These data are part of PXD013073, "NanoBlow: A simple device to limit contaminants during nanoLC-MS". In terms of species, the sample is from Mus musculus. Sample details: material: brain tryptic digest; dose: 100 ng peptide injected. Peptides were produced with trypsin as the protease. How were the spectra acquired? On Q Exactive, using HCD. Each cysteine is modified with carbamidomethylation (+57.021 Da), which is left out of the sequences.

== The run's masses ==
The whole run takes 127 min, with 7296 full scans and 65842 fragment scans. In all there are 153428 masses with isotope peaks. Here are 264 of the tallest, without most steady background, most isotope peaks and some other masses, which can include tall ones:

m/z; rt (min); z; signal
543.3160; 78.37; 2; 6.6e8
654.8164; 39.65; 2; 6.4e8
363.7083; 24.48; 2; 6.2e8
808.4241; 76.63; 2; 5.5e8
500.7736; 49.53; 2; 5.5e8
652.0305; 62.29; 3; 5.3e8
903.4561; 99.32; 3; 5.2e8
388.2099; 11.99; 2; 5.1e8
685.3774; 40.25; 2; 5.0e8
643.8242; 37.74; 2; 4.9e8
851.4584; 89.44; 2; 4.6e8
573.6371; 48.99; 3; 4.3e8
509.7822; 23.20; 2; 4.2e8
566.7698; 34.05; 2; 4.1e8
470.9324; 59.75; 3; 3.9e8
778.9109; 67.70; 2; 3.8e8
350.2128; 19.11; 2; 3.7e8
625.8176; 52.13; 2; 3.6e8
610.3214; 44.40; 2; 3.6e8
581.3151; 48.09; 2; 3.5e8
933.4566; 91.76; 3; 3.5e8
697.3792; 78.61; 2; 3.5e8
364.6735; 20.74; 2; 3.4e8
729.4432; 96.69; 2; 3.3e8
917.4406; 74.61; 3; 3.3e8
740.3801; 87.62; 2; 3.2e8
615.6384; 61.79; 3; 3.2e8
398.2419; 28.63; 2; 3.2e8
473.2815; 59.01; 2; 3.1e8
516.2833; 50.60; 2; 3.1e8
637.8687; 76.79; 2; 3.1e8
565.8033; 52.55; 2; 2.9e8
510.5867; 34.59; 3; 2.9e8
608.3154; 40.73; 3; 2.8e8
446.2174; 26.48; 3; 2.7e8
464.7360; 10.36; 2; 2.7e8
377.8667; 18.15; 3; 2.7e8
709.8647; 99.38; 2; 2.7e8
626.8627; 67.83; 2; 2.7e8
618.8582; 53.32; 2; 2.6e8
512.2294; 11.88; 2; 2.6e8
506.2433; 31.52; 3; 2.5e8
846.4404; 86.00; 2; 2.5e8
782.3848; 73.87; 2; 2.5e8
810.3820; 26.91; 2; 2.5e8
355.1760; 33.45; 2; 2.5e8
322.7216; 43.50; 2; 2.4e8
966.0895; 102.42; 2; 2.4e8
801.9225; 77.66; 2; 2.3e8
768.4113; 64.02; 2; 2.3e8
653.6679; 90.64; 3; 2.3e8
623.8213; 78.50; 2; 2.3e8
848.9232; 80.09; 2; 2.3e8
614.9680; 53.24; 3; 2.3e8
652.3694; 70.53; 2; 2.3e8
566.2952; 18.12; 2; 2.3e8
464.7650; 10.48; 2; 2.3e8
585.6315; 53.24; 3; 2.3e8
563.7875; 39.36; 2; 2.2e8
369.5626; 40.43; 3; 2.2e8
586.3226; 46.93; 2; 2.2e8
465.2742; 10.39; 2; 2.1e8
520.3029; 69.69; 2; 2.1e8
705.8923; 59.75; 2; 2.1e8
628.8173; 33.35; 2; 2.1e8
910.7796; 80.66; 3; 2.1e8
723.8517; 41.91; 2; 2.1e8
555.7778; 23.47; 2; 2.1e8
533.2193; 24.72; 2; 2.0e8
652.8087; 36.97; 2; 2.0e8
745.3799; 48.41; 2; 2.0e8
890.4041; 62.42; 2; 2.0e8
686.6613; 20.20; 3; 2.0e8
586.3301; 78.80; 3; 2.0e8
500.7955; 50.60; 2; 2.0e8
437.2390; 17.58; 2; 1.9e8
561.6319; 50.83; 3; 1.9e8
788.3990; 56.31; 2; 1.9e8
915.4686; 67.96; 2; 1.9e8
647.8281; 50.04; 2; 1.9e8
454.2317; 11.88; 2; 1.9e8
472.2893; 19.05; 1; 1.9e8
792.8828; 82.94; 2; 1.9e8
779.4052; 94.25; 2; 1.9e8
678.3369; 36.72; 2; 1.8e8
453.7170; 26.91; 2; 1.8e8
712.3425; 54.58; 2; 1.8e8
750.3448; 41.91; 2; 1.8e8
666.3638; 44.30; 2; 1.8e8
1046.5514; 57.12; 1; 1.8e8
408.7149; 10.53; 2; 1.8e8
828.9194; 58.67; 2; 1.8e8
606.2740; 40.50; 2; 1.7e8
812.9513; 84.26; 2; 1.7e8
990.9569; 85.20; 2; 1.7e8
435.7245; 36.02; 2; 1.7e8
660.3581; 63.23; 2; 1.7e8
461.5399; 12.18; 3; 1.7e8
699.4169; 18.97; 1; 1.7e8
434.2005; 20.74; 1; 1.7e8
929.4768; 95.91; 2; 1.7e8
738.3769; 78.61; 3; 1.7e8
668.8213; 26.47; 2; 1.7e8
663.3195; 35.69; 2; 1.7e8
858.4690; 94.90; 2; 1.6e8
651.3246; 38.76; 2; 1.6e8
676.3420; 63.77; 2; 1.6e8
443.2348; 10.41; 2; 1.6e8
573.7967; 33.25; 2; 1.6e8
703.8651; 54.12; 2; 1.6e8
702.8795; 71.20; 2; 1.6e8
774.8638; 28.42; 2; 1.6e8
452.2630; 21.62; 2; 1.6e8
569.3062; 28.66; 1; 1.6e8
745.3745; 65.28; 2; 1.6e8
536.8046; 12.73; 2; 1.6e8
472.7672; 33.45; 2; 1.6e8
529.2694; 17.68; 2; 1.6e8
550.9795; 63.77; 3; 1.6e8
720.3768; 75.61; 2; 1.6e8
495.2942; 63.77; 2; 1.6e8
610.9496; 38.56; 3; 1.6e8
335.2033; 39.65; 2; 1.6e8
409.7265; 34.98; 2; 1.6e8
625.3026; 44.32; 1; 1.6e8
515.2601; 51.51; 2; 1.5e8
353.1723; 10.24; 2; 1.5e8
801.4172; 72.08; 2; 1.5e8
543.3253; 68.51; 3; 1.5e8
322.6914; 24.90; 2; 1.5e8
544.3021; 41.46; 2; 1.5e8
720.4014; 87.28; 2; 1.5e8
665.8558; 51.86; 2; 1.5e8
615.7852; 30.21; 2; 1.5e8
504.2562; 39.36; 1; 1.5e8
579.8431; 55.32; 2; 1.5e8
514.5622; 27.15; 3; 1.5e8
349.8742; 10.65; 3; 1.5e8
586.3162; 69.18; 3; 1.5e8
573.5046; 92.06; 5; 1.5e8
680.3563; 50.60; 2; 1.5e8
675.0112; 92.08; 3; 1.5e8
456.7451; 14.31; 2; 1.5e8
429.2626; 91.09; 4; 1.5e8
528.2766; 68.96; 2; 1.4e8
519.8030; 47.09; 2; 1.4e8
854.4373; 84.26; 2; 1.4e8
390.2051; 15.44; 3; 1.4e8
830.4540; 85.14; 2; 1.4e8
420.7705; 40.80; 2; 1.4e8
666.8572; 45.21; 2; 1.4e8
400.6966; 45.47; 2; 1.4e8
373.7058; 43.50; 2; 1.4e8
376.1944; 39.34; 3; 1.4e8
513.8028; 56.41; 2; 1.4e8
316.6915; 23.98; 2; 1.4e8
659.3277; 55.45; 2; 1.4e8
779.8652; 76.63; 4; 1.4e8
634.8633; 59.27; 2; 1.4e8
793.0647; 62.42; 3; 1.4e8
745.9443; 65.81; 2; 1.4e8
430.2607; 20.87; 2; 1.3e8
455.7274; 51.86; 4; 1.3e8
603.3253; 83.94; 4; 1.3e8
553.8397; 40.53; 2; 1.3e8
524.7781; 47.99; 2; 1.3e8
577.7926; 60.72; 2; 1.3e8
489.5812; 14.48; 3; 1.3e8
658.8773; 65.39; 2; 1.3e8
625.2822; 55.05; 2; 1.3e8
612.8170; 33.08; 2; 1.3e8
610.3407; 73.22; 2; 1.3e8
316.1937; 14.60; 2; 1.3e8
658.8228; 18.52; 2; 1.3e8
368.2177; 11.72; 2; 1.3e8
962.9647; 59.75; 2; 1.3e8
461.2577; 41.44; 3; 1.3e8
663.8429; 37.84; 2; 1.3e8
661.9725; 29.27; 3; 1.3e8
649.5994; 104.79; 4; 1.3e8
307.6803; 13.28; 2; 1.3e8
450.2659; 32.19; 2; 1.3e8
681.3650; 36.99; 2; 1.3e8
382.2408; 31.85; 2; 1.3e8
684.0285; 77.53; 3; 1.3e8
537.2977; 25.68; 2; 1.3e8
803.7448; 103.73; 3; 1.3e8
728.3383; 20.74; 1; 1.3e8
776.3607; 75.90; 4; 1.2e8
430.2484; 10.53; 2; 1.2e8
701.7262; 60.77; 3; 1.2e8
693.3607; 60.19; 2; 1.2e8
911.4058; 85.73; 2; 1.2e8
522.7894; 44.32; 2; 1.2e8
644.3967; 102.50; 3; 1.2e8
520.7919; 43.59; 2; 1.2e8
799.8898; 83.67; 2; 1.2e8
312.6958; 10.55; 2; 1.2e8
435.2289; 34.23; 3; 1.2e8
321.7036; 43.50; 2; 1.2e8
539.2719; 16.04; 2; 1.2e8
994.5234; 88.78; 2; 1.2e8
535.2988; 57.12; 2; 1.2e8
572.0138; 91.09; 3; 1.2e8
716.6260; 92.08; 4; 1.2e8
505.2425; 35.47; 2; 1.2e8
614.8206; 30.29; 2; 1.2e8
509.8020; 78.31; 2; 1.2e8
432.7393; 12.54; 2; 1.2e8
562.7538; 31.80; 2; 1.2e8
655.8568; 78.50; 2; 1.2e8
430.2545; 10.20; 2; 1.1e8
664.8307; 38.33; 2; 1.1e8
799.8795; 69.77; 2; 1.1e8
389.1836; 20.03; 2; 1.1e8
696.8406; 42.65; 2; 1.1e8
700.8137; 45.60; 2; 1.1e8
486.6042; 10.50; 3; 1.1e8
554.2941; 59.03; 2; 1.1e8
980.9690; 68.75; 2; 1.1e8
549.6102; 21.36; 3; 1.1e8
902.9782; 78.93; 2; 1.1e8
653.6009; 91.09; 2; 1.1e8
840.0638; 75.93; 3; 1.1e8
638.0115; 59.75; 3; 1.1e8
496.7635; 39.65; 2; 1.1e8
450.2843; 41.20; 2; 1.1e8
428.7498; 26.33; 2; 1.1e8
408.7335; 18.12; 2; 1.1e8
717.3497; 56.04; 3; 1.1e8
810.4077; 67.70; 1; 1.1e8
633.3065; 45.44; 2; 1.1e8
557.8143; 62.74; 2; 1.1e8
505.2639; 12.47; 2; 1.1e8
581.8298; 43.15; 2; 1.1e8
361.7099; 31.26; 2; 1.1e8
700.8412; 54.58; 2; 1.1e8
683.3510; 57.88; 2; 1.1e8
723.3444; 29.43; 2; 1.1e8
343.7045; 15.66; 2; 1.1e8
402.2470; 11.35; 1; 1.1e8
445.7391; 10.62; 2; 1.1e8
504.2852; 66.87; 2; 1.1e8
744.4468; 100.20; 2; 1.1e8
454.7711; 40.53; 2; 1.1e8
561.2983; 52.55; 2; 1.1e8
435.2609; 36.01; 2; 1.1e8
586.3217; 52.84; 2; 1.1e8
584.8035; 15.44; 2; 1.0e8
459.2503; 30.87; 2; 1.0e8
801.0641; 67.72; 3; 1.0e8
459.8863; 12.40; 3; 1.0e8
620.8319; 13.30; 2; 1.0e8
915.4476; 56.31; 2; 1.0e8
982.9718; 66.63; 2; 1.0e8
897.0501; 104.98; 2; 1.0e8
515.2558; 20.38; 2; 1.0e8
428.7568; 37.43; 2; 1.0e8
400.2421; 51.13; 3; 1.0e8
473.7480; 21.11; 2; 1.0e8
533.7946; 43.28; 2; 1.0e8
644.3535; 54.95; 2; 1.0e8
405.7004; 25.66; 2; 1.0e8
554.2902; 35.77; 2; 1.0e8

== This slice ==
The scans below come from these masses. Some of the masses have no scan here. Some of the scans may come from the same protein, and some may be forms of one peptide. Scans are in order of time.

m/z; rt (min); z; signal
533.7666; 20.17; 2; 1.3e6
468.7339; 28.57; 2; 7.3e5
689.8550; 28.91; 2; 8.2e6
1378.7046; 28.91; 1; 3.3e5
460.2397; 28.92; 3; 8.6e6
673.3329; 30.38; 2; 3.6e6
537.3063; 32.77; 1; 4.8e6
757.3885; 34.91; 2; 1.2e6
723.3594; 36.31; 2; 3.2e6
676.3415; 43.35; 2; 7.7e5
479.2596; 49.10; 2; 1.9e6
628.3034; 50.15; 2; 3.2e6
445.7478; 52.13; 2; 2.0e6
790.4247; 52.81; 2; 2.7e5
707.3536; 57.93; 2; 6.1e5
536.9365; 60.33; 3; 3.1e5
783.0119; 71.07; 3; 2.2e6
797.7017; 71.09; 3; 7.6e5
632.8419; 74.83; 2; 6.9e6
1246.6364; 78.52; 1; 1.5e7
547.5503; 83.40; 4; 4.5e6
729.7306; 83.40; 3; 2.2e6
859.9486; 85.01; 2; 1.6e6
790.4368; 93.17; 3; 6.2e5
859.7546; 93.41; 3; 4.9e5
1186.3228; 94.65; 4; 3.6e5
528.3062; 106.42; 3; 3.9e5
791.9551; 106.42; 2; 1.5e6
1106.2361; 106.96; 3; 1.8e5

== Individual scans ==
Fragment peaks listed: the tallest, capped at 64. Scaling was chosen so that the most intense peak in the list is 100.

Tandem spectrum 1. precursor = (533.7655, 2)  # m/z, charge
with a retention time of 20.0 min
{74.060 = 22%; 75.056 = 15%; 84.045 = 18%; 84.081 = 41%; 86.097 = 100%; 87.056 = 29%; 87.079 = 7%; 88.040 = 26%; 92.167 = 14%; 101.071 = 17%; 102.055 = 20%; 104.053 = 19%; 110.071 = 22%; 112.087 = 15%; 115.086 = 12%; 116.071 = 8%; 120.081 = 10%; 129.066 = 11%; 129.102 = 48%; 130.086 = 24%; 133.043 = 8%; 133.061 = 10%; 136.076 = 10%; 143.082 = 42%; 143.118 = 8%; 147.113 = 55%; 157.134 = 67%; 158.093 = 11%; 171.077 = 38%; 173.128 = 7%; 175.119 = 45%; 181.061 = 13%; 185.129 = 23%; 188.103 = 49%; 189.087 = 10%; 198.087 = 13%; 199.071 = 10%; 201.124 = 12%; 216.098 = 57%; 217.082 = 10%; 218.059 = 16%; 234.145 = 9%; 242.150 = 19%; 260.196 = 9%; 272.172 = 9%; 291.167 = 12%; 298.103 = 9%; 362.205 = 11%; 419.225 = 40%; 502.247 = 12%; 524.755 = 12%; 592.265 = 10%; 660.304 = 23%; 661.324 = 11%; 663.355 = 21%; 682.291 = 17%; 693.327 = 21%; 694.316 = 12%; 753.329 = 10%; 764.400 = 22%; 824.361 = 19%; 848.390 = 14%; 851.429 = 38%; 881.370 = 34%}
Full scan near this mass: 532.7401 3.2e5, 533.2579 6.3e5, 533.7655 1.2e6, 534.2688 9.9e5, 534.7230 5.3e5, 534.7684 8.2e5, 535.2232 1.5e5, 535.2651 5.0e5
Peak assignments:
ion	m/z
y1 +K	147.113
y2 +S	234.145
y3 +G	291.167
y4 +A	362.205
y5 +G	419.225
y7 +MI	663.355
y8 +T	764.400
y9 +S	851.429
b2 +NT	216.098
y1-H2O	129.102
y1-NH3	130.086
b2-H2O	198.087
b2-NH3	199.071
a1	87.056
a2	188.103
p-H2O²⁺	524.755
IGA internal	242.150
imm. T	74.060
imm. K-NH3	84.081
imm. L/I	86.097
imm. M	104.053
Potential peptides:
1) NTSTMIGAGSK, probability 0.99

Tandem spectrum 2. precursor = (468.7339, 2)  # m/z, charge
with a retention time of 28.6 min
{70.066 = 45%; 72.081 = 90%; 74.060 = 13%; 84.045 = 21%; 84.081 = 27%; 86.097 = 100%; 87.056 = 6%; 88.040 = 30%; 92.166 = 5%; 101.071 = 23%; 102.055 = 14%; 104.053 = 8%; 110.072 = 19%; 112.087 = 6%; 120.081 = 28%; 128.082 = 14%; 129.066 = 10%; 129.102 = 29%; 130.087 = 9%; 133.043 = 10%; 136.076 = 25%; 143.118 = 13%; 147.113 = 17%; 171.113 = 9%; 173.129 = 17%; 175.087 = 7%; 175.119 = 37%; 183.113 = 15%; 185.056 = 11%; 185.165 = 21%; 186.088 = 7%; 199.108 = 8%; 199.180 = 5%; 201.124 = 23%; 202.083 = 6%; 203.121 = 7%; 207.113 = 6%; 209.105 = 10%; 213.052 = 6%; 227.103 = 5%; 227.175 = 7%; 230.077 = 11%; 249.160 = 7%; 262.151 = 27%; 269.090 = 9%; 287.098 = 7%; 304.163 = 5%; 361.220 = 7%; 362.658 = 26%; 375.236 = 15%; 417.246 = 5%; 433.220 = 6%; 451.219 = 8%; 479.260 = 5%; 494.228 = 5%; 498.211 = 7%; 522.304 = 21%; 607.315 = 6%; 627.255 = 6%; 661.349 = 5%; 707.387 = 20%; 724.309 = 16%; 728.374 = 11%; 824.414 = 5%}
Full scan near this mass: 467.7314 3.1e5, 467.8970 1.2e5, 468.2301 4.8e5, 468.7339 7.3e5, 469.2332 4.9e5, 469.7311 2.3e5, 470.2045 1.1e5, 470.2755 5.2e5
Peak assignments:
ion	m/z
y1 +R	175.119
y2 +S	262.151
y3 +L	375.236
y4 +F	522.304
y6 +GQ	707.387
b2 +DN	230.077
b3 +G	287.098
b2-NH3	213.052
b3-H2O	269.090
a1	88.040
a2	202.083
imm. Q-NH3	84.045
imm. L/I	86.097
imm. N	87.056
imm. Q	101.071
imm. R-NH3	112.087
imm. F	120.081
Potential peptides:
1) DNGQFLSR, probability 0.99

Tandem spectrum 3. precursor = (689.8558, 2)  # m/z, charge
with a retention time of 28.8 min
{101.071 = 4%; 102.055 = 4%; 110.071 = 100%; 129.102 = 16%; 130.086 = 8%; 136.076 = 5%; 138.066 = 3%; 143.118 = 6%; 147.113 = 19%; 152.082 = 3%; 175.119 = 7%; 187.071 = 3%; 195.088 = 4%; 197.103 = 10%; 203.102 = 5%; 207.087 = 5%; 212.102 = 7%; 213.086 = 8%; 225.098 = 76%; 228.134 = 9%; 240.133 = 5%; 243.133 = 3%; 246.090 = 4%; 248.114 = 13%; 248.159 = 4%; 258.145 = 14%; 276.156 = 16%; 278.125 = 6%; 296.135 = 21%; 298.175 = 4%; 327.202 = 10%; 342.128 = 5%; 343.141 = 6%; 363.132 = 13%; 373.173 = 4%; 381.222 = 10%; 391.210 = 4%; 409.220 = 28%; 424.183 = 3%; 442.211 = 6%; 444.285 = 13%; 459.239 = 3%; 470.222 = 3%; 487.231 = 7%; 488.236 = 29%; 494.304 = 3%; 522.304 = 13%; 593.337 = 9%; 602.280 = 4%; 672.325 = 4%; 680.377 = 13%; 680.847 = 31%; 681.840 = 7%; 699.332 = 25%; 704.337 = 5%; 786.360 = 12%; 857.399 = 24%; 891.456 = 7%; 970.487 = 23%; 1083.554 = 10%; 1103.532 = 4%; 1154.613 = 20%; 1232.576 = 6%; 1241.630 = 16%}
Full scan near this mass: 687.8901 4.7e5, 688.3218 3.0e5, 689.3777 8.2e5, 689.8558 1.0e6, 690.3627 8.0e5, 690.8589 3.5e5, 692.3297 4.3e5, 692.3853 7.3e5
Peak assignments:
ion	m/z
y1 +K	147.113
y2 +E	276.156
y4 +PD	488.236
y5 +N	602.280
y6 +P	699.332
y7 +S	786.360
y8 +A	857.399
y9 +L	970.487
y10 +I	1083.554
y11 +A	1154.613
y12 +S	1241.630
b2 +HS	225.098
b3 +A	296.135
b4 +I	409.220
b5 +L	522.304
b6 +A	593.337
b7 +S	680.377
b9 +PN	891.456
b11 +PD	1103.532
b12 +E	1232.576
y1-H2O	129.102
y1-NH3	130.086
y2-H2O	258.145
y3-H2O	373.173
y4-H2O	470.222
b2-H2O	207.087
b3-H2O	278.125
b4-H2O	391.210
a2	197.103
a4	381.222
p-H2O²⁺	680.847
PN internal	212.102
PD internal	213.086
PDE internal	342.128
PNPD internal	424.183
imm. E	102.055
imm. H	110.071
Potential peptides:
1) HSAILASPNPDEK, probability 0.99

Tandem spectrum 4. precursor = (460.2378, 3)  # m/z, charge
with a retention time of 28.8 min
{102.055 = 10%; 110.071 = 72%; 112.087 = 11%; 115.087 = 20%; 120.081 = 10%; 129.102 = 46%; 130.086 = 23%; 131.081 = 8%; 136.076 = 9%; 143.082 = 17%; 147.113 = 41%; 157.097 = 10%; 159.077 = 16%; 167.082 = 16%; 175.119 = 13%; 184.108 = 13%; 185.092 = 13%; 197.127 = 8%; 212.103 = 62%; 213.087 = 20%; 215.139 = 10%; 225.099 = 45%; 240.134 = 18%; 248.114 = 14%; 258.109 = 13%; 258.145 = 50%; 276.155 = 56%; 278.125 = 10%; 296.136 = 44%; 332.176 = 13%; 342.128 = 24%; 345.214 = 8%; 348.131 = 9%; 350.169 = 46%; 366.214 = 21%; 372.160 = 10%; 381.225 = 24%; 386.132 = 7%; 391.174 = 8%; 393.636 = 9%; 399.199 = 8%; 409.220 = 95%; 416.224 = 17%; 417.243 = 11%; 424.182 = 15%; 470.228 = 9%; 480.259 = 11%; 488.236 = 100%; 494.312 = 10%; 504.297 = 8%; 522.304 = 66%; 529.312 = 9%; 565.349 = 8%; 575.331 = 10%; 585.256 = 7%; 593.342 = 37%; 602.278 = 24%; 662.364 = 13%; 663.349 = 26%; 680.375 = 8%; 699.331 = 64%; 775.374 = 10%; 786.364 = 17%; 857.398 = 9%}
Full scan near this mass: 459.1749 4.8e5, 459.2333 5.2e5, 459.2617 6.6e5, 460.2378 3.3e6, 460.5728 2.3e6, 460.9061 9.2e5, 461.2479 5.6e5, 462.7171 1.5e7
Same neutral mass as scan 3, in a different charge state and at about the same time. Recurring here: that scan's b7, y1, y2, y4, y5, y6, y7 and y8.
Peak assignments:
ion	m/z
y1 +K	147.113
y2 +E	276.155
y4 +PD	488.236
y5 +N	602.278
y6 +P	699.331
y6²⁺	350.169
y7 +S	786.364
y8 +A	857.398
b2 +HS	225.099
b3 +A	296.136
b4 +I	409.220
b5 +L	522.304
b6 +A	593.342
b7 +S	680.375
y1-H2O	129.102
y1-NH3	130.086
y2-H2O	258.145
y4-H2O	470.228
y5-NH3	585.256
b3-H2O	278.125
b5-H2O	504.297
b6-H2O	575.331
b7-H2O	662.364
a4	381.225
a5	494.312
a6	565.349
SA-CO internal	131.081
SP-CO internal	157.097
SA internal	159.077
SP-H2O internal	167.082
PN-CO internal	184.108
SP internal	185.092
PN internal	212.103
PD internal	213.087
PDE internal	342.128
PNPD internal	424.182
imm. E	102.055
imm. H	110.071
Potential peptides:
1) HSAILASPNPDEK, probability 0.99

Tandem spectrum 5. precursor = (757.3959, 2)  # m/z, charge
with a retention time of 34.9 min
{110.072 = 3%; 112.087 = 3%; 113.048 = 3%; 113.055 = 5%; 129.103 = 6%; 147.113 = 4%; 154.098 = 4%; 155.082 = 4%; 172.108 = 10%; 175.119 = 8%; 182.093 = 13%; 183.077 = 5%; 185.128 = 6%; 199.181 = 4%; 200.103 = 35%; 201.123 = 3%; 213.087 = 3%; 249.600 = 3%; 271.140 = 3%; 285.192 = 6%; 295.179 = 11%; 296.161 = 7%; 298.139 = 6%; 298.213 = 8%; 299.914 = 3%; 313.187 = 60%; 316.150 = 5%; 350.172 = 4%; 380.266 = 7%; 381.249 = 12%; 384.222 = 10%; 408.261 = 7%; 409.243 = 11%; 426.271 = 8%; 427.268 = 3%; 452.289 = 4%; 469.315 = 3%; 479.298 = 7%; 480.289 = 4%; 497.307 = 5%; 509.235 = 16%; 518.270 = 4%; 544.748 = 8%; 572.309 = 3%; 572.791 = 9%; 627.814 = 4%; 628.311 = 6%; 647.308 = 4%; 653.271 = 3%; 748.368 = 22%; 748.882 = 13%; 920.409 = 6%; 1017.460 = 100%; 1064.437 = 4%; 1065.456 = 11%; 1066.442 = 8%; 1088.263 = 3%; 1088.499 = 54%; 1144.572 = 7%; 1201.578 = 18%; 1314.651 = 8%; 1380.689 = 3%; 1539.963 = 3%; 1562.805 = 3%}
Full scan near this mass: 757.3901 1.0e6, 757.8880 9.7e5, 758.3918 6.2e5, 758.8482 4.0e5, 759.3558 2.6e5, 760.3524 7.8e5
Peak assignments:
ion	m/z
y1 +R	175.119
y4 +SQQ	518.270
y5 +E	647.308
y6 +T	748.368
y8 +GD	920.409
y9 +P	1017.460
y9²⁺	509.235
y10 +A	1088.499
y10²⁺	544.748
y11 +I	1201.578
y12 +L	1314.651
b2 +QA	200.103
b3 +L	313.187
b4 +I	426.271
b5 +A	497.307
b2-H2O	182.093
b2-NH3	183.077
b3-H2O	295.179
b3-NH3	296.161
b4-H2O	408.261
b4-NH3	409.243
b5-H2O	479.298
b5-NH3	480.289
a2	172.108
a3	285.192
a5	469.315
p-NH3²⁺	748.882
PG internal	155.082
AL internal	185.128
ALI internal	298.213
imm. R-NH3	112.087
Potential peptides:
1) QALIAPGDTESQQR, probability 0.90

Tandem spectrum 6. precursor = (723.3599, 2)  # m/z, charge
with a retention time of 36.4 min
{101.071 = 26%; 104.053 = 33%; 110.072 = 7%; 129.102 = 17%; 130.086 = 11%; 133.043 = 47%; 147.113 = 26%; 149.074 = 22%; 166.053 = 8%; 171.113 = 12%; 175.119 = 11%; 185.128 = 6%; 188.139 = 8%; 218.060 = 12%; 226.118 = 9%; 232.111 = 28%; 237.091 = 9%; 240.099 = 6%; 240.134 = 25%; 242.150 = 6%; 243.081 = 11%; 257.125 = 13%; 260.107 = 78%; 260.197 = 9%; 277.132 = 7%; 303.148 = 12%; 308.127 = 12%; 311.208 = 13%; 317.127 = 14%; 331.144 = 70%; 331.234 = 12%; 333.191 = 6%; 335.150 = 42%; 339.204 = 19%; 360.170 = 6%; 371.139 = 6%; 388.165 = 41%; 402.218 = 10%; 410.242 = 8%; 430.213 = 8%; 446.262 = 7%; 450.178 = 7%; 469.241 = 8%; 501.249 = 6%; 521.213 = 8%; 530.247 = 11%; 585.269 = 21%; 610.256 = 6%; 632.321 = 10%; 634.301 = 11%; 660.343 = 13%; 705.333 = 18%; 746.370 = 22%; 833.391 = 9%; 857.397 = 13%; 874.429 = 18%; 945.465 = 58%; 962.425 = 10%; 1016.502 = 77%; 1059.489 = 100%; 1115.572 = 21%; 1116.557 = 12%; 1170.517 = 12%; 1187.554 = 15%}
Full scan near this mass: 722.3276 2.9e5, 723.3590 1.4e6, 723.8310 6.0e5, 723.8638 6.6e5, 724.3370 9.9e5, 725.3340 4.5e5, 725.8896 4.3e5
Peak assignments:
ion	m/z
y1 +K	147.113
y2 +I	260.197
y3 +A	331.234
y4 +D	446.262
y6 +GE	632.321
y7 +N	746.370
y8 +Q	874.429
y9 +A	945.465
y10 +A	1016.502
y11 +V	1115.572
b2 +LG	171.113
b3 +C	331.144
b4 +V	430.213
b5 +A	501.249
y1-H2O	129.102
y1-NH3	130.086
y8-NH3	857.397
a3	303.148
a4	402.218
VAA internal	242.150
GCV internal	317.127
GCVA internal	388.165
imm. Q	101.071
imm. C(cam)	133.043
Potential peptides:
1) LGCVAAQNGEDAIK, probability 0.99

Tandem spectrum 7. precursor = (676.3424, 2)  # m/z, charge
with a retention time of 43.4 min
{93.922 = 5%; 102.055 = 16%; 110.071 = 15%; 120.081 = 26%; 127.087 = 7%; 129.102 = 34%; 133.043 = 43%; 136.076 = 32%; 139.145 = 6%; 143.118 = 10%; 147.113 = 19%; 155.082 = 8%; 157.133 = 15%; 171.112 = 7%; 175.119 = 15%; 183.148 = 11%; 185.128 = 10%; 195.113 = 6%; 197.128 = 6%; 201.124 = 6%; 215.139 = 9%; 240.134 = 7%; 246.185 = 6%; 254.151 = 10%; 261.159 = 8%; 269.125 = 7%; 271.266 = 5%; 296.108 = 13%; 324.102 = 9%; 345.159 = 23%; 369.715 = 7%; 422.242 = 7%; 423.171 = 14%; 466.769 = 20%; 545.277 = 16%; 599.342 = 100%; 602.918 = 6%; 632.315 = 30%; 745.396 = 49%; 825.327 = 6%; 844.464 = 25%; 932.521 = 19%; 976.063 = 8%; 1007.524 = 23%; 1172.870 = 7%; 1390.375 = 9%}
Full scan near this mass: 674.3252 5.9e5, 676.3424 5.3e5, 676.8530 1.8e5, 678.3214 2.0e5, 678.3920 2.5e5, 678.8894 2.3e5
Peak assignments:
ion	m/z
y1 +R	175.119
y5	545.277
y6 +S	632.315
y7 +I	745.396
y8 +V	844.464
y9 +Y	1007.524
b2 +AL	185.128
b3 +C	345.159
a2	157.133
CYV internal	423.171
imm. C(cam)	133.043
imm. Y	136.076
Potential peptides:
1) ALCYVISGQGQR, probability 0.99

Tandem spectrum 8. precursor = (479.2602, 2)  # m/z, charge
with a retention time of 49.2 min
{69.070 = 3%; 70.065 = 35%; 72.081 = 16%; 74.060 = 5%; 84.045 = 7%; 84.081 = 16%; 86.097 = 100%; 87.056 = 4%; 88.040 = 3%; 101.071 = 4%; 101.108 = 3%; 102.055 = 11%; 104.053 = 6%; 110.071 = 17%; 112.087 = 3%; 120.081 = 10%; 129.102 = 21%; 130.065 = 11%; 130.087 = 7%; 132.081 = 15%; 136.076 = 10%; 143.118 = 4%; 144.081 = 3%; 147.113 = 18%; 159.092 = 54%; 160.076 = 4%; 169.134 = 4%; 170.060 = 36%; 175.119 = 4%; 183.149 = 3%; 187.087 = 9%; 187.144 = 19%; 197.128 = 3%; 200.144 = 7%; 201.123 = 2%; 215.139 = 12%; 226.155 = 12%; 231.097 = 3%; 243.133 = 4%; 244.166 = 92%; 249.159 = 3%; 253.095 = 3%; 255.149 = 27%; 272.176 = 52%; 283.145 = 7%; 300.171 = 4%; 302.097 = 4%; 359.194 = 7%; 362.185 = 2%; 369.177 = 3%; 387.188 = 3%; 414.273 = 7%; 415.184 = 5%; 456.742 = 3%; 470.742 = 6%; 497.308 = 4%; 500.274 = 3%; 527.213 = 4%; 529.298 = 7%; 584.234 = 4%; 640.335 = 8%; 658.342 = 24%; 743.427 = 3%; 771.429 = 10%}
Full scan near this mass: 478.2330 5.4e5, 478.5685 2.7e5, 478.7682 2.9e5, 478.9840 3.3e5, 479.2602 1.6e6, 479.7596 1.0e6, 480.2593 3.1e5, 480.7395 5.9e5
Peak assignments:
ion	m/z
y1 +K	147.113
y2 +P	244.166
y4 +GI	414.273
y5 +D	529.298
y6 +E	658.342
y7 +I	771.429
b2 +WI	300.171
y1-H2O	129.102
y1-NH3	130.087
y2-H2O	226.155
y6-H2O	640.335
a2	272.176
p-NH3²⁺	470.742
IE-CO internal	215.139
IE internal	243.133
EDG internal	302.097
IEDG internal	415.184
imm. P	70.065
imm. E-H2O	84.045
imm. K-NH3	84.081
imm. L/I	86.097
imm. D	88.040
imm. K	101.108
imm. E	102.055
imm. W	159.092
Potential peptides:
1) WIEDGIPK, probability 0.99

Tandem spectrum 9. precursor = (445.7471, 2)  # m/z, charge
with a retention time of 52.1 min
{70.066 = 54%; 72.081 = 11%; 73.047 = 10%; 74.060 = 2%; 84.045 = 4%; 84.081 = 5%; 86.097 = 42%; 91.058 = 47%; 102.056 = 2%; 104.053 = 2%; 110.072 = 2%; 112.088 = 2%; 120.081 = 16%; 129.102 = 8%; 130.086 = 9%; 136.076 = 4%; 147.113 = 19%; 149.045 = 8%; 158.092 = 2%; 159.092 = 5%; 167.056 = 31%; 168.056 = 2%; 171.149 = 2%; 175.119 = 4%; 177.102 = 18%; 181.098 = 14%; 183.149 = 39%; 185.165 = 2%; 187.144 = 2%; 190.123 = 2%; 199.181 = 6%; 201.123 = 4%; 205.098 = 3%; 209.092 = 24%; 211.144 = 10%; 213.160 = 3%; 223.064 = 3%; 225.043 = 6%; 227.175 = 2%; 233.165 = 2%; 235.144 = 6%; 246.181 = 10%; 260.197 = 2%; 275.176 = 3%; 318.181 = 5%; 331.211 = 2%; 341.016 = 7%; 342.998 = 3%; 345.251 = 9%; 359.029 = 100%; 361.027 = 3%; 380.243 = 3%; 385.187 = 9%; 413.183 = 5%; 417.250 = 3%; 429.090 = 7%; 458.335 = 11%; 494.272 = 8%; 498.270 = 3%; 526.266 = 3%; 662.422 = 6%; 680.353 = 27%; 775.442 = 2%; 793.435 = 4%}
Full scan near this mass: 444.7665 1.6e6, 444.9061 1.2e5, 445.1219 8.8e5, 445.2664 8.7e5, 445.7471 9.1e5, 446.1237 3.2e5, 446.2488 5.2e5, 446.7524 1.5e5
Peak assignments:
ion	m/z
y1 +R	175.119
y3 +VG	331.211
y4 +Y	494.272
y5 +W	680.353
y6 +I	793.435
b2 +PI	211.144
y1-NH3	158.092
a2	183.149
imm. P	70.066
imm. V	72.081
imm. L/I	86.097
imm. R-NH3	112.088
imm. Y	136.076
imm. W	159.092
Potential peptides:
1) PIWYVGR, probability 0.75

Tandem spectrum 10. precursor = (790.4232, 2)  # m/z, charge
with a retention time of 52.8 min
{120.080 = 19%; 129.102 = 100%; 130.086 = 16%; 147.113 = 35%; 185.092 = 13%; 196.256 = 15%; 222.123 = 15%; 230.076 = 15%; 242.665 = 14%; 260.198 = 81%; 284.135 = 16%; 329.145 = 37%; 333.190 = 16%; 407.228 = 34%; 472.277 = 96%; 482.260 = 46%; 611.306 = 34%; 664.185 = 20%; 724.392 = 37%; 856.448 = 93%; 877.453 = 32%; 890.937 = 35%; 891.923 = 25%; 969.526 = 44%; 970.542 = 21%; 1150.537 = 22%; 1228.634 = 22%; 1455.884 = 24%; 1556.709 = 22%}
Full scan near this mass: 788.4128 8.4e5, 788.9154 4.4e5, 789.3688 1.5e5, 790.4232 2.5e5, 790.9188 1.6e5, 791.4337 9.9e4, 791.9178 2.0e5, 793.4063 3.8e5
Peak assignments:
ion	m/z
y1 +K	147.113
y2 +L	260.198
y4 +PD	472.277
y8	856.448
y9 +L	969.526
b4	482.260
b5 +E	611.306
b6 +L	724.392
y1-H2O	129.102
y1-NH3	130.086
Potential peptides:
1) [-17.0265]-QLKEELGAQQPDLK, probability 0.90

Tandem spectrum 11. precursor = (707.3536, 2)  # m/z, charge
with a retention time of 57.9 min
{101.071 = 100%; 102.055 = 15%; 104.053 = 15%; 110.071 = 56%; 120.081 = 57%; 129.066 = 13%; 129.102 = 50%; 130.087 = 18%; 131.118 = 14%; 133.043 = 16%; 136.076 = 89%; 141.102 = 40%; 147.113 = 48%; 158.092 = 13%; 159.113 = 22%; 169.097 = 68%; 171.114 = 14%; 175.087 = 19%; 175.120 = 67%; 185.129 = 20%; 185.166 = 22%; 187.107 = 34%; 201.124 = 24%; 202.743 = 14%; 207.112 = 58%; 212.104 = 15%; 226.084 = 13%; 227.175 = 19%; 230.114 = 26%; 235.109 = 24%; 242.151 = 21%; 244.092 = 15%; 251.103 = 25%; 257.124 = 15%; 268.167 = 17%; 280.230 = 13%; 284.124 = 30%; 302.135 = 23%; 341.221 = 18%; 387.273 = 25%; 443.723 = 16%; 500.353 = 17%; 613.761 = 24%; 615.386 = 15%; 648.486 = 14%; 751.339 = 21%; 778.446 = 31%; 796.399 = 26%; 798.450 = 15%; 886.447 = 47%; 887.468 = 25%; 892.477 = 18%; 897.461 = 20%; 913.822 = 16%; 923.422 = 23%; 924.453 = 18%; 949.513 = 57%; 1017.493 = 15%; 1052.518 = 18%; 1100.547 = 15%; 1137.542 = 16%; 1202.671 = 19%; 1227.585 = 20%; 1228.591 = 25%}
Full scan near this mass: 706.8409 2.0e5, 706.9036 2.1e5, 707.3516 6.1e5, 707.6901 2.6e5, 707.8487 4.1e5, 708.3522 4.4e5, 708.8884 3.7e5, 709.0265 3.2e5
Peak assignments:
ion	m/z
y1 +R	175.120
y3 +IV	387.273
y4 +I	500.353
y5 +D	615.386
y6 +Y	778.446
y7 +N	892.477
y8 +G	949.513
y10 +DY	1227.585
b2 +VS	187.107
b3 +D	302.135
y1-NH3	158.092
b2-H2O	169.097
b3-H2O	284.124
a2	159.113
imm. Y	136.076
y10+i	1228.591
Potential peptides:
1) VSDYGNYDIIVR, probability 0.99

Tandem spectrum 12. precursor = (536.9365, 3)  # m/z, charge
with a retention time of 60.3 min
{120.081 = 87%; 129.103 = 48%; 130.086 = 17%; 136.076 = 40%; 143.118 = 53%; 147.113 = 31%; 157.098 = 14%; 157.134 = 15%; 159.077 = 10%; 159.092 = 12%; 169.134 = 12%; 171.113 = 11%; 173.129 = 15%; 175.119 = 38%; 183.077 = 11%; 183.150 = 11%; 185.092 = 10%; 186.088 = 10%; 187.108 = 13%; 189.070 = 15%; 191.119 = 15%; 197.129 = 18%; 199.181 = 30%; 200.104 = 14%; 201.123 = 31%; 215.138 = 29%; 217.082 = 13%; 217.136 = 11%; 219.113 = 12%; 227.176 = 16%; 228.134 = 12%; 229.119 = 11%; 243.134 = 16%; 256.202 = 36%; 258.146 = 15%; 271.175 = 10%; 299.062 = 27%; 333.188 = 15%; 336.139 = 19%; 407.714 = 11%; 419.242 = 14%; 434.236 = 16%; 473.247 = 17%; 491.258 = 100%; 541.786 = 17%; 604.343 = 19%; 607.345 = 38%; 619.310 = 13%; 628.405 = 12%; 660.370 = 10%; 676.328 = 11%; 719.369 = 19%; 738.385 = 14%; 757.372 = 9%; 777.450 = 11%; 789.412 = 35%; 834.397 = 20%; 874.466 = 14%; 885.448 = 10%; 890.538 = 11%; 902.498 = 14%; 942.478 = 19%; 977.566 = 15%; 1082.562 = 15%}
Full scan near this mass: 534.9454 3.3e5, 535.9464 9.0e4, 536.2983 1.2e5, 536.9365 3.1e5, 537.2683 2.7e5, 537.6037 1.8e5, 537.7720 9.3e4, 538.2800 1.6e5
Peak assignments:
ion	m/z
y1 +R	175.119
y3 +TG	333.188
y4 +T	434.236
y5 +G	491.258
y6 +L	604.343
y7 +D	719.369
y8 +D	834.397
b2 +FA	219.113
b6	619.310
b7 +G	676.328
y5-H2O	473.247
a2	191.119
AGV internal	228.134
imm. F	120.081
Potential peptides:
1) FASEIAGVDDLGTTGR, probability 0.99

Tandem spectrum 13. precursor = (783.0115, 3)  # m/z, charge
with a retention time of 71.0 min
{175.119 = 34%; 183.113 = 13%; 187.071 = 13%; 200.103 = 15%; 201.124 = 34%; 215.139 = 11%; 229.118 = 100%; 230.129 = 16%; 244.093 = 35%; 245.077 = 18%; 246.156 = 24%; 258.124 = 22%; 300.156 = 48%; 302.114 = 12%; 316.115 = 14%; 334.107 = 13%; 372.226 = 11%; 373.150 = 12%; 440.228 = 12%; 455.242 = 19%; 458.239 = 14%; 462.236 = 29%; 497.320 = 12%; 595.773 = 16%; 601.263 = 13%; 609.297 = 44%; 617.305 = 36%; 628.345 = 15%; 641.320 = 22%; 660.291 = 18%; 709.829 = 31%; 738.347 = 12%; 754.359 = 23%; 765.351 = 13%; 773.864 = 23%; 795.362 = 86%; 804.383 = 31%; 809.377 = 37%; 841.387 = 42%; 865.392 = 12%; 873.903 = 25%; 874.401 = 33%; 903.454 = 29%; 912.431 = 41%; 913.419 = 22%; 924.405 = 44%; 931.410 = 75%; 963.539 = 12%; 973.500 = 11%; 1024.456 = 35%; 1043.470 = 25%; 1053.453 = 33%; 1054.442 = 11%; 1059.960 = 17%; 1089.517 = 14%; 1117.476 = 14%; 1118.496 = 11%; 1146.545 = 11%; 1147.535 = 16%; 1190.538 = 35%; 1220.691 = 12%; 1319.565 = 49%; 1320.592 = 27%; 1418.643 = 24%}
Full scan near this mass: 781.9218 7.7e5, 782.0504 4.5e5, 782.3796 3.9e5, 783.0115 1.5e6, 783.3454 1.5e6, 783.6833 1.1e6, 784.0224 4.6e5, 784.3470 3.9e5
Peak assignments:
ion	m/z
y1 +R	175.119
y2 +A	246.156
y6	617.305
y7 +H	754.359
y8 +S	841.387
y9 +A	912.431
y10 +M	1043.470
y11 +F	1190.538
y11²⁺	595.773
y12 +E	1319.565
y12²⁺	660.291
y13 +V	1418.643
y13²⁺	709.829
y14²⁺ +Q	773.864
y15²⁺ +A	809.377
y16²⁺ +E	873.903
y17²⁺ +D	931.410
y18²⁺ +W	1024.456
y19²⁺ +A	1059.960
y20²⁺ +D	1117.476
b2 +LD	229.118
b3 +A	300.156
b5 +WD	601.263
y14-NH3²⁺	765.351
y16-NH3²⁺	865.392
a2	201.124
DA internal	187.071
AQ internal	200.103
AW-CO internal	230.129
NE internal	244.093
DE internal	245.077
AW internal	258.124
WD internal	302.114
DEA internal	316.115
DAW internal	373.150
y16²⁺+i	874.401
Potential peptides:
1) LDAWDEAQVEFMASHGNEAAR, probability 0.90
Probably mixed in: AFVHWYVGEGM[+15.9949]EEGEFSEAR/3 at m/z 782.67, with b4 455.242, y5 609.297, b5 641.320, y6 738.347, y7 795.362, b6 804.383, b7 903.454, y8 924.405, y9 1053.453, b9 1089.517, b10 1146.545

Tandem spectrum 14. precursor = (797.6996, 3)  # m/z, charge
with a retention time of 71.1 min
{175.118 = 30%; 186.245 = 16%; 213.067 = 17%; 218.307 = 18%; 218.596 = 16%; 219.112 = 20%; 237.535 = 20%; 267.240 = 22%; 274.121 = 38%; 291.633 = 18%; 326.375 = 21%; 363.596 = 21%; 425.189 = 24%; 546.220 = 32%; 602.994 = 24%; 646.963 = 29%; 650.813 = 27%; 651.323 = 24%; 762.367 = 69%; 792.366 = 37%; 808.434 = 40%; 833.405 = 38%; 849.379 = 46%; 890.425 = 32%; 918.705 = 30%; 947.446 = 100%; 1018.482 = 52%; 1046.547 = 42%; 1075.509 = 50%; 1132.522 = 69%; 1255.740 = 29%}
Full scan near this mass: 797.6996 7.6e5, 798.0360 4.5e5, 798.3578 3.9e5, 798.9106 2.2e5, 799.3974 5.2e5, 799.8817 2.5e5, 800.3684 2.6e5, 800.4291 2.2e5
Peak assignments:
ion	m/z
y1 +R	175.118
y6	762.367
y7 +A	833.405
y8 +G	890.425
y9 +G	947.446
y10 +A	1018.482
y11 +G	1075.509
y12 +G	1132.522
y14²⁺ +PA	650.813
b2 +LC	274.121
Potential peptides:
1) LCFQDAGGGAGGPAGGAGGAGGTWWR, probability 0.90

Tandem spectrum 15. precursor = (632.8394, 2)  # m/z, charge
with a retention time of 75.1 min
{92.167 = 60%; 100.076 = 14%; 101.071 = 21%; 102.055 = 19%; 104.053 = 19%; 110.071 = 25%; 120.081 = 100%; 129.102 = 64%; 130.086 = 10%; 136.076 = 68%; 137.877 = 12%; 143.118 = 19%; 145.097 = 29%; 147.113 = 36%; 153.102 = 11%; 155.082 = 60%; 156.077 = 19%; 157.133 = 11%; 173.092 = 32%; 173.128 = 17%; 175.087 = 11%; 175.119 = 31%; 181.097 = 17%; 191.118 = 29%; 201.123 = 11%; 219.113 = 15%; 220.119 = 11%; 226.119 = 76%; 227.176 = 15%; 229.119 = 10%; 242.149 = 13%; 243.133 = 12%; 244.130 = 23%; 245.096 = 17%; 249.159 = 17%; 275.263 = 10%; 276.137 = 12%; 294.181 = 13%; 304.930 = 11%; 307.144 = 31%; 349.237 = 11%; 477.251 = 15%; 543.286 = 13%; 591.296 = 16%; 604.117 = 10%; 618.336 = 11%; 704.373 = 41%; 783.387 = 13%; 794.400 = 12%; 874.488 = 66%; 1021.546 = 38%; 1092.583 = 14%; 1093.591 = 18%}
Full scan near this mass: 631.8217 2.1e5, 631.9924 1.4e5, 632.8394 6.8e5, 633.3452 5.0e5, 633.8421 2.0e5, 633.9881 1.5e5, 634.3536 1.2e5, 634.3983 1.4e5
Peak assignments:
ion	m/z
y1 +K	147.113
y2 +C	307.144
y4 +GL	477.251
y5 +N	591.296
y6 +L	704.373
y8 +GI	874.488
y9 +F	1021.546
y10 +A	1092.583
b2 +AT	173.092
b3 +A	244.130
y1-H2O	129.102
y1-NH3	130.086
b2-H2O	155.082
b3-H2O	226.119
b6-H2O	543.286
a2	145.097
AF-CO internal	191.118
AF internal	219.113
IL internal	227.176
AFG internal	276.137
imm. F	120.081
y10+i	1093.591
Potential peptides:
1) ATAFGILNGLCK, probability 0.99

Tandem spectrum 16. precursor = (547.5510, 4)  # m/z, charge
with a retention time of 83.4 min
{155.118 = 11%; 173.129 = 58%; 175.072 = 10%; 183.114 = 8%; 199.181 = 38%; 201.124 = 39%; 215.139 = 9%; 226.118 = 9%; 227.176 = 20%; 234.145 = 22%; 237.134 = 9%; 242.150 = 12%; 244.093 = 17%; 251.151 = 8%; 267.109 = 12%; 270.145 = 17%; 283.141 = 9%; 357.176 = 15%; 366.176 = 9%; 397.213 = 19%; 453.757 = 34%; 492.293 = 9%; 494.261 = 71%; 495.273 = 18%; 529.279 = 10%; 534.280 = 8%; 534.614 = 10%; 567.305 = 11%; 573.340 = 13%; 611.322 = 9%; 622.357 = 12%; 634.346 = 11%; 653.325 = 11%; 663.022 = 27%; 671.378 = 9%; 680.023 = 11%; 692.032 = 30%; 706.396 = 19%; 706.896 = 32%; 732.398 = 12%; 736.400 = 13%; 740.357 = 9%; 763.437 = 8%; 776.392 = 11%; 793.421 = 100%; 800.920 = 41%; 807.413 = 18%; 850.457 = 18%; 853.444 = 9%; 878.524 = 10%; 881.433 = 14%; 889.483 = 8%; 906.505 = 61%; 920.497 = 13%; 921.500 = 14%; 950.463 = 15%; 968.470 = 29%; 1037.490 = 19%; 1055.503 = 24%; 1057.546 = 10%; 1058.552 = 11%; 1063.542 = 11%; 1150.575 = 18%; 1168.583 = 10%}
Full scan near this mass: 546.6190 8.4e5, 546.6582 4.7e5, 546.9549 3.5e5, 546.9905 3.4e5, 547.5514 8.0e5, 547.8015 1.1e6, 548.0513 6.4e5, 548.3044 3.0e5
Peak assignments:
ion	m/z
y2 +SK	234.145
y3 +Y	397.213
y4 +P	494.261
y5 +K	622.357
y6 +N	736.400
y7 +G	793.421
y8 +L	906.505
y8²⁺	453.757
y11²⁺ +DSI	611.322
y13²⁺ +EI	732.398
y14²⁺ +H	800.920
y14³⁺	534.280
y15²⁺ +V	850.457
y15³⁺	567.305
y18³⁺ +SSI	663.022
y19³⁺ +S	692.032
b2 +LS	201.124
b8	853.444
b11 +IDS	1168.583
y7-NH3	776.392
y8-NH3	889.483
b2-H2O	183.114
b3-H2O	270.145
b4-H2O	357.176
b7-H2O	706.396
b10-H2O	1063.542
b11-H2O	1150.575
a2	173.129
SS internal	175.072
IL-CO internal	199.181
IL internal	227.176
VH internal	237.134
HE internal	267.109
VHE internal	366.176
y14³⁺+i	534.614
Potential peptides:
1) LSSSIVHEIDSILGNKPYSK, probability 0.99

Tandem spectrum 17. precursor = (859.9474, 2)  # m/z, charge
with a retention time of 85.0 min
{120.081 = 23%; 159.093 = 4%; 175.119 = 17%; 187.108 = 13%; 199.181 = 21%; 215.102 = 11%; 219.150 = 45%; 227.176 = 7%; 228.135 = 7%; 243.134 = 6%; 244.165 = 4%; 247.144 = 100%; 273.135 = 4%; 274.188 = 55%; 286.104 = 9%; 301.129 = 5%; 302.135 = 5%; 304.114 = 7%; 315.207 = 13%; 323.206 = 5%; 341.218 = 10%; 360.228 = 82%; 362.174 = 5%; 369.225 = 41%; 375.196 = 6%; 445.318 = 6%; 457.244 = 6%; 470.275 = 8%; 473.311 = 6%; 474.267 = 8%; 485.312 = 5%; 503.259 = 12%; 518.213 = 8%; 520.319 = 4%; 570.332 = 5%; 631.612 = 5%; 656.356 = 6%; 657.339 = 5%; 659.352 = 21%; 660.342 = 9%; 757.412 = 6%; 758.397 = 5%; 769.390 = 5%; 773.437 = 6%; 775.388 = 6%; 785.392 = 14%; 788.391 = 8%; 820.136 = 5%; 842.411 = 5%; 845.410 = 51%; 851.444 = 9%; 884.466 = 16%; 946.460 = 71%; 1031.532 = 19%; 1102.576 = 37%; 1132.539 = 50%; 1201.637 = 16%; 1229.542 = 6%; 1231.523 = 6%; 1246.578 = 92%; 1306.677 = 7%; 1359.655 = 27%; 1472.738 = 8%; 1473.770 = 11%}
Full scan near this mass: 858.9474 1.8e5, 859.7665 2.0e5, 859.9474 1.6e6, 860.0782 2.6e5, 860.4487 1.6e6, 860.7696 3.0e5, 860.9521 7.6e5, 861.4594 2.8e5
Peak assignments:
ion	m/z
y1 +R	175.119
y2 +V	274.188
y4 +ND	503.259
y6 +GV	659.352
y7 +E	788.391
y8 +G	845.410
y9 +T	946.460
y10 +W	1132.539
y11 +N	1246.578
y12 +I	1359.655
y13 +L	1472.738
b2 +FV	247.144
b3 +L	360.228
b4 +I	473.311
b6 +NW	773.437
y11-NH3	1229.542
b5-NH3	570.332
a2	219.150
a4	445.318
p-NH3²⁺	851.444
LI-CO internal	199.181
LI internal	227.176
IN internal	228.135
NW-CO internal	273.135
NW internal	301.129
LIN internal	341.218
imm. F	120.081
imm. W	159.093
Potential peptides:
1) FVLINWTGEGVNDVR, probability 0.99
Probably mixed in: DVSDTVAFVEWTPPR/2 at m/z 859.93, with b2 215.102, b3 302.135, y3 369.225, y4 470.275, b5 518.213, y5 656.356, y6 785.392, y7 884.466, y8 1031.532, y9 1102.576, y10 1201.637

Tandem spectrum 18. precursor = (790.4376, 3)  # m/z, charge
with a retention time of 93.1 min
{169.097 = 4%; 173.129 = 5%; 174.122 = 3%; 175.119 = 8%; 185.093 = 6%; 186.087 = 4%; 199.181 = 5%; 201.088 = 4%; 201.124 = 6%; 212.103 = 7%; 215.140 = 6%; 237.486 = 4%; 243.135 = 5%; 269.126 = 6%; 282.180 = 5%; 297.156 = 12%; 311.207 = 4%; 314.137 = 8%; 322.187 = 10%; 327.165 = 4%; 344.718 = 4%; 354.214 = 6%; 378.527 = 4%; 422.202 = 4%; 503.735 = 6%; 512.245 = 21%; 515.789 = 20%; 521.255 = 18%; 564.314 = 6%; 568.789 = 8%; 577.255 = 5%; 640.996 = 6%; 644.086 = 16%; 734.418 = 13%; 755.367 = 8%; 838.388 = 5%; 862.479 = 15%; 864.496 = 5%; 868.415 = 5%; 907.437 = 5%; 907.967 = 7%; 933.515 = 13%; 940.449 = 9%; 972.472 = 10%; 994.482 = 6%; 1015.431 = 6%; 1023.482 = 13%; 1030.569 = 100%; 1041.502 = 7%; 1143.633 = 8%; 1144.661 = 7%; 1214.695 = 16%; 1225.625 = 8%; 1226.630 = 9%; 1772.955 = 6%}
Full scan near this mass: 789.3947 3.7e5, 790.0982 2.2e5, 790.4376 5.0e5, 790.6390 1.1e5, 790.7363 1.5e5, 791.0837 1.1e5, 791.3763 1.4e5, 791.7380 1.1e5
Peak assignments: none
Potential peptides: unassigned

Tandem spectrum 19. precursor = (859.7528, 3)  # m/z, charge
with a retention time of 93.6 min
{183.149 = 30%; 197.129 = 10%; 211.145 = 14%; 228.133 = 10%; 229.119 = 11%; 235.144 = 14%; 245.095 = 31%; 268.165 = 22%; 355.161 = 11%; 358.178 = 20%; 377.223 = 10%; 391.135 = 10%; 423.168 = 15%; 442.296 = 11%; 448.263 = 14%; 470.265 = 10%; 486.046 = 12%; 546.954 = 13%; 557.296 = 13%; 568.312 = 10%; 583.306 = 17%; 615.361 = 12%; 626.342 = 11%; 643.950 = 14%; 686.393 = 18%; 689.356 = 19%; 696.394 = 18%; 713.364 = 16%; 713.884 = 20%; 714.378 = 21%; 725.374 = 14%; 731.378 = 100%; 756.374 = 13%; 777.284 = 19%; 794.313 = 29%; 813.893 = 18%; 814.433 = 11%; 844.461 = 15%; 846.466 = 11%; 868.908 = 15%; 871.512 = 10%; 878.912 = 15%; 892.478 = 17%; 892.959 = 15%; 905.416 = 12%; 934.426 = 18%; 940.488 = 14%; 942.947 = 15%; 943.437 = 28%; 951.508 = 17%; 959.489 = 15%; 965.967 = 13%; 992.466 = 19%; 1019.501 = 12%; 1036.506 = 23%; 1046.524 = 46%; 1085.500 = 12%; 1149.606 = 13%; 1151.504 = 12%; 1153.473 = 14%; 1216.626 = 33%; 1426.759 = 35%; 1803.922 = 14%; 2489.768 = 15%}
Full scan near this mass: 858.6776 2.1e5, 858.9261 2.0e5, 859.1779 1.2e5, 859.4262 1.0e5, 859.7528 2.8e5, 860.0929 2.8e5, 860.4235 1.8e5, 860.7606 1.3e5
Peak assignments:
ion	m/z
y3 +MVK	377.223
y4 +A	448.263
y7 +PGE	731.378
y8 +I	844.461
y9 +D	959.489
y10 +S	1046.524
y12 +GL	1216.626
y14 +PI	1426.759
y14²⁺	713.884
y17²⁺ +PM[+15.9949]L	892.478
b3 +VYC	423.168
b6 +ENQ	794.313
b9 +PM[+15.9949]L	1151.504
y7-H2O	713.364
b6-NH3	777.284
a2	235.144
PIG internal	268.165
PGEA internal	355.161
PM[+15.9949]L internal	358.178
PIGLSD internal	583.306
Potential peptides:
1) VYCENQPM[+15.9949]LPIGLSDIPGEAMVK, probability 0.90

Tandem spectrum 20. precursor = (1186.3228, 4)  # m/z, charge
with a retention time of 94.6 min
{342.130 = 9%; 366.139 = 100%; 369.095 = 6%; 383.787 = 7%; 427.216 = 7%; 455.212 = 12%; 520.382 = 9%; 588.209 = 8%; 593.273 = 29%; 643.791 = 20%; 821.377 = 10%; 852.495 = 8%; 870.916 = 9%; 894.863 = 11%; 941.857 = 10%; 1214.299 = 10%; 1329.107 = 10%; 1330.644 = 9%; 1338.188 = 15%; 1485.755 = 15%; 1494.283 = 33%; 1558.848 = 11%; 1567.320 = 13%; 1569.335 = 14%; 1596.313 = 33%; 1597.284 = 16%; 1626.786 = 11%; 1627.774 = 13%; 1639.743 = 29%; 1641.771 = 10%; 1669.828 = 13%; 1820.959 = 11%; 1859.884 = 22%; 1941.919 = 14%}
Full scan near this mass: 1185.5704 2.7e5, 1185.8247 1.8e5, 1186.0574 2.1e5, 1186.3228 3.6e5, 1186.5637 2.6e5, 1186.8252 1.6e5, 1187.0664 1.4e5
Peak assignments: none
Potential peptides: not identified

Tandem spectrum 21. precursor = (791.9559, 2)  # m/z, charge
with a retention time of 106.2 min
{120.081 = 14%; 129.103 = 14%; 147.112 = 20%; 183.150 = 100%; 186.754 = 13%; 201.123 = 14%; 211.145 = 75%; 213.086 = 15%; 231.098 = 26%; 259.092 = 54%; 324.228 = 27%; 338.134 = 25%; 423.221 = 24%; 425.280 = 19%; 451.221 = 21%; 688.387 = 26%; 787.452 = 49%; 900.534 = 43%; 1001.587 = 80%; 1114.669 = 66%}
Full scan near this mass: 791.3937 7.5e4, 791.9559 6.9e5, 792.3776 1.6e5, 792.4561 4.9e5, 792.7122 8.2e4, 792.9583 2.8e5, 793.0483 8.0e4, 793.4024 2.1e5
Peak assignments:
ion	m/z
y1 +K	147.112
y6	688.387
y7 +V	787.452
y8 +L	900.534
y9 +T	1001.587
y10 +L	1114.669
b2 +EE	259.092
y1-H2O	129.103
b3-H2O	338.134
b4-H2O	451.221
a2	231.098
PI-CO internal	183.150
PI internal	211.145
PIL internal	324.228
Potential peptides:
1) EEPILTLVDEAIIK, probability 0.99

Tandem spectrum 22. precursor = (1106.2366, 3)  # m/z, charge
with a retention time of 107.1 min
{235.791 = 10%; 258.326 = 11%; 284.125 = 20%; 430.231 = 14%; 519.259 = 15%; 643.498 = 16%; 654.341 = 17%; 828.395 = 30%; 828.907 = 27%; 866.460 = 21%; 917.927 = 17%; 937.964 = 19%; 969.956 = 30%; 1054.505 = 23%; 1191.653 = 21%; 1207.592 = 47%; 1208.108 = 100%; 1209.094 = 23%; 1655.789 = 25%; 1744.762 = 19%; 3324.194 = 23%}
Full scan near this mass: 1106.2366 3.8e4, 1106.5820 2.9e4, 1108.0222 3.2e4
Peak assignments:
ion	m/z
y14	1655.789
y14²⁺	828.395
y17²⁺ +PGE	969.956
y22²⁺	1207.592
Potential peptides:
1) GGAGGLGIM[+15.9949]GLPPLPAPGEPCPLAQEEVIETNR with an M+3 precursor, probability 0.60

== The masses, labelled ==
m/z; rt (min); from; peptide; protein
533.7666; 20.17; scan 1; NTSTMIGAGSK; Pak1
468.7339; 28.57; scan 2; DNGQFLSR; Adap1
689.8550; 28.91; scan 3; HSAILASPNPDEK; Stx1a
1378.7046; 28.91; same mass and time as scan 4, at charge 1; HSAILASPNPDEK; Stx1a
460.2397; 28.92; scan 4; HSAILASPNPDEK; Stx1a
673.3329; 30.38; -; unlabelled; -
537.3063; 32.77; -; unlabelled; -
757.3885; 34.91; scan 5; QALIAPGDTESQQR; Tln2
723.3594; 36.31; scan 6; LGCVAAQNGEDAIK; Prkce
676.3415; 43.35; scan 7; ALCYVISGQGQR; Map1s
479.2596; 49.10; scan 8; WIEDGIPK; Gng13
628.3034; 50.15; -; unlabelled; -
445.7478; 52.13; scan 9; PIWYVGR (uncertain); Ogdhl, if the peptide is right
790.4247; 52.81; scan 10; [-17.0265]-QLKEELGAQQPDLK; Spr
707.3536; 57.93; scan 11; VSDYGNYDIIVR; S1pr1
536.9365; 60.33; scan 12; FASEIAGVDDLGTTGR; Ndufs1
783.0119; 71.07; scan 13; LDAWDEAQVEFMASHGNEAAR; Adap1
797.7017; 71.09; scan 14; LCFQDAGGGAGGPAGGAGGAGGTWWR; Kcnc3
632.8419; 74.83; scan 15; ATAFGILNGLCK; Sv2b
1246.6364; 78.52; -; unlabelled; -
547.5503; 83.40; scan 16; LSSSIVHEIDSILGNKPYSK; Kcnab2
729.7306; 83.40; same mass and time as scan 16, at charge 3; LSSSIVHEIDSILGNKPYSK; Kcnab2
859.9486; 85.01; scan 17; FVLINWTGEGVNDVR; Dbnl
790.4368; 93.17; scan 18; unlabelled; -
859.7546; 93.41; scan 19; VYCENQPM[+15.9949]LPIGLSDIPGEAMVK; Csnk2b
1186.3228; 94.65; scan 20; unlabelled; -
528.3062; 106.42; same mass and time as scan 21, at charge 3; EEPILTLVDEAIIK; Prkce
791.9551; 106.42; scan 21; EEPILTLVDEAIIK; Prkce
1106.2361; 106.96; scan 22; GGAGGLGIM[+15.9949]GLPPLPAPGEPCPLAQEEVIETNR with an M+3 precursor (uncertain); Kcnc3, if the peptide is right

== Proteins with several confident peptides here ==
- Scans 2 and 13: 2 peptides of ArfGAP with dual PH domains 1 (Adap1, E9PY16). These scans cover residues 62-82 and 142-149 of its 374 residues.
- Scans 6 and 21: 2 peptides of Protein kinase C epsilon type (Prkce, P16054). These scans cover residues 650-663 and 705-718 of its 737 residues.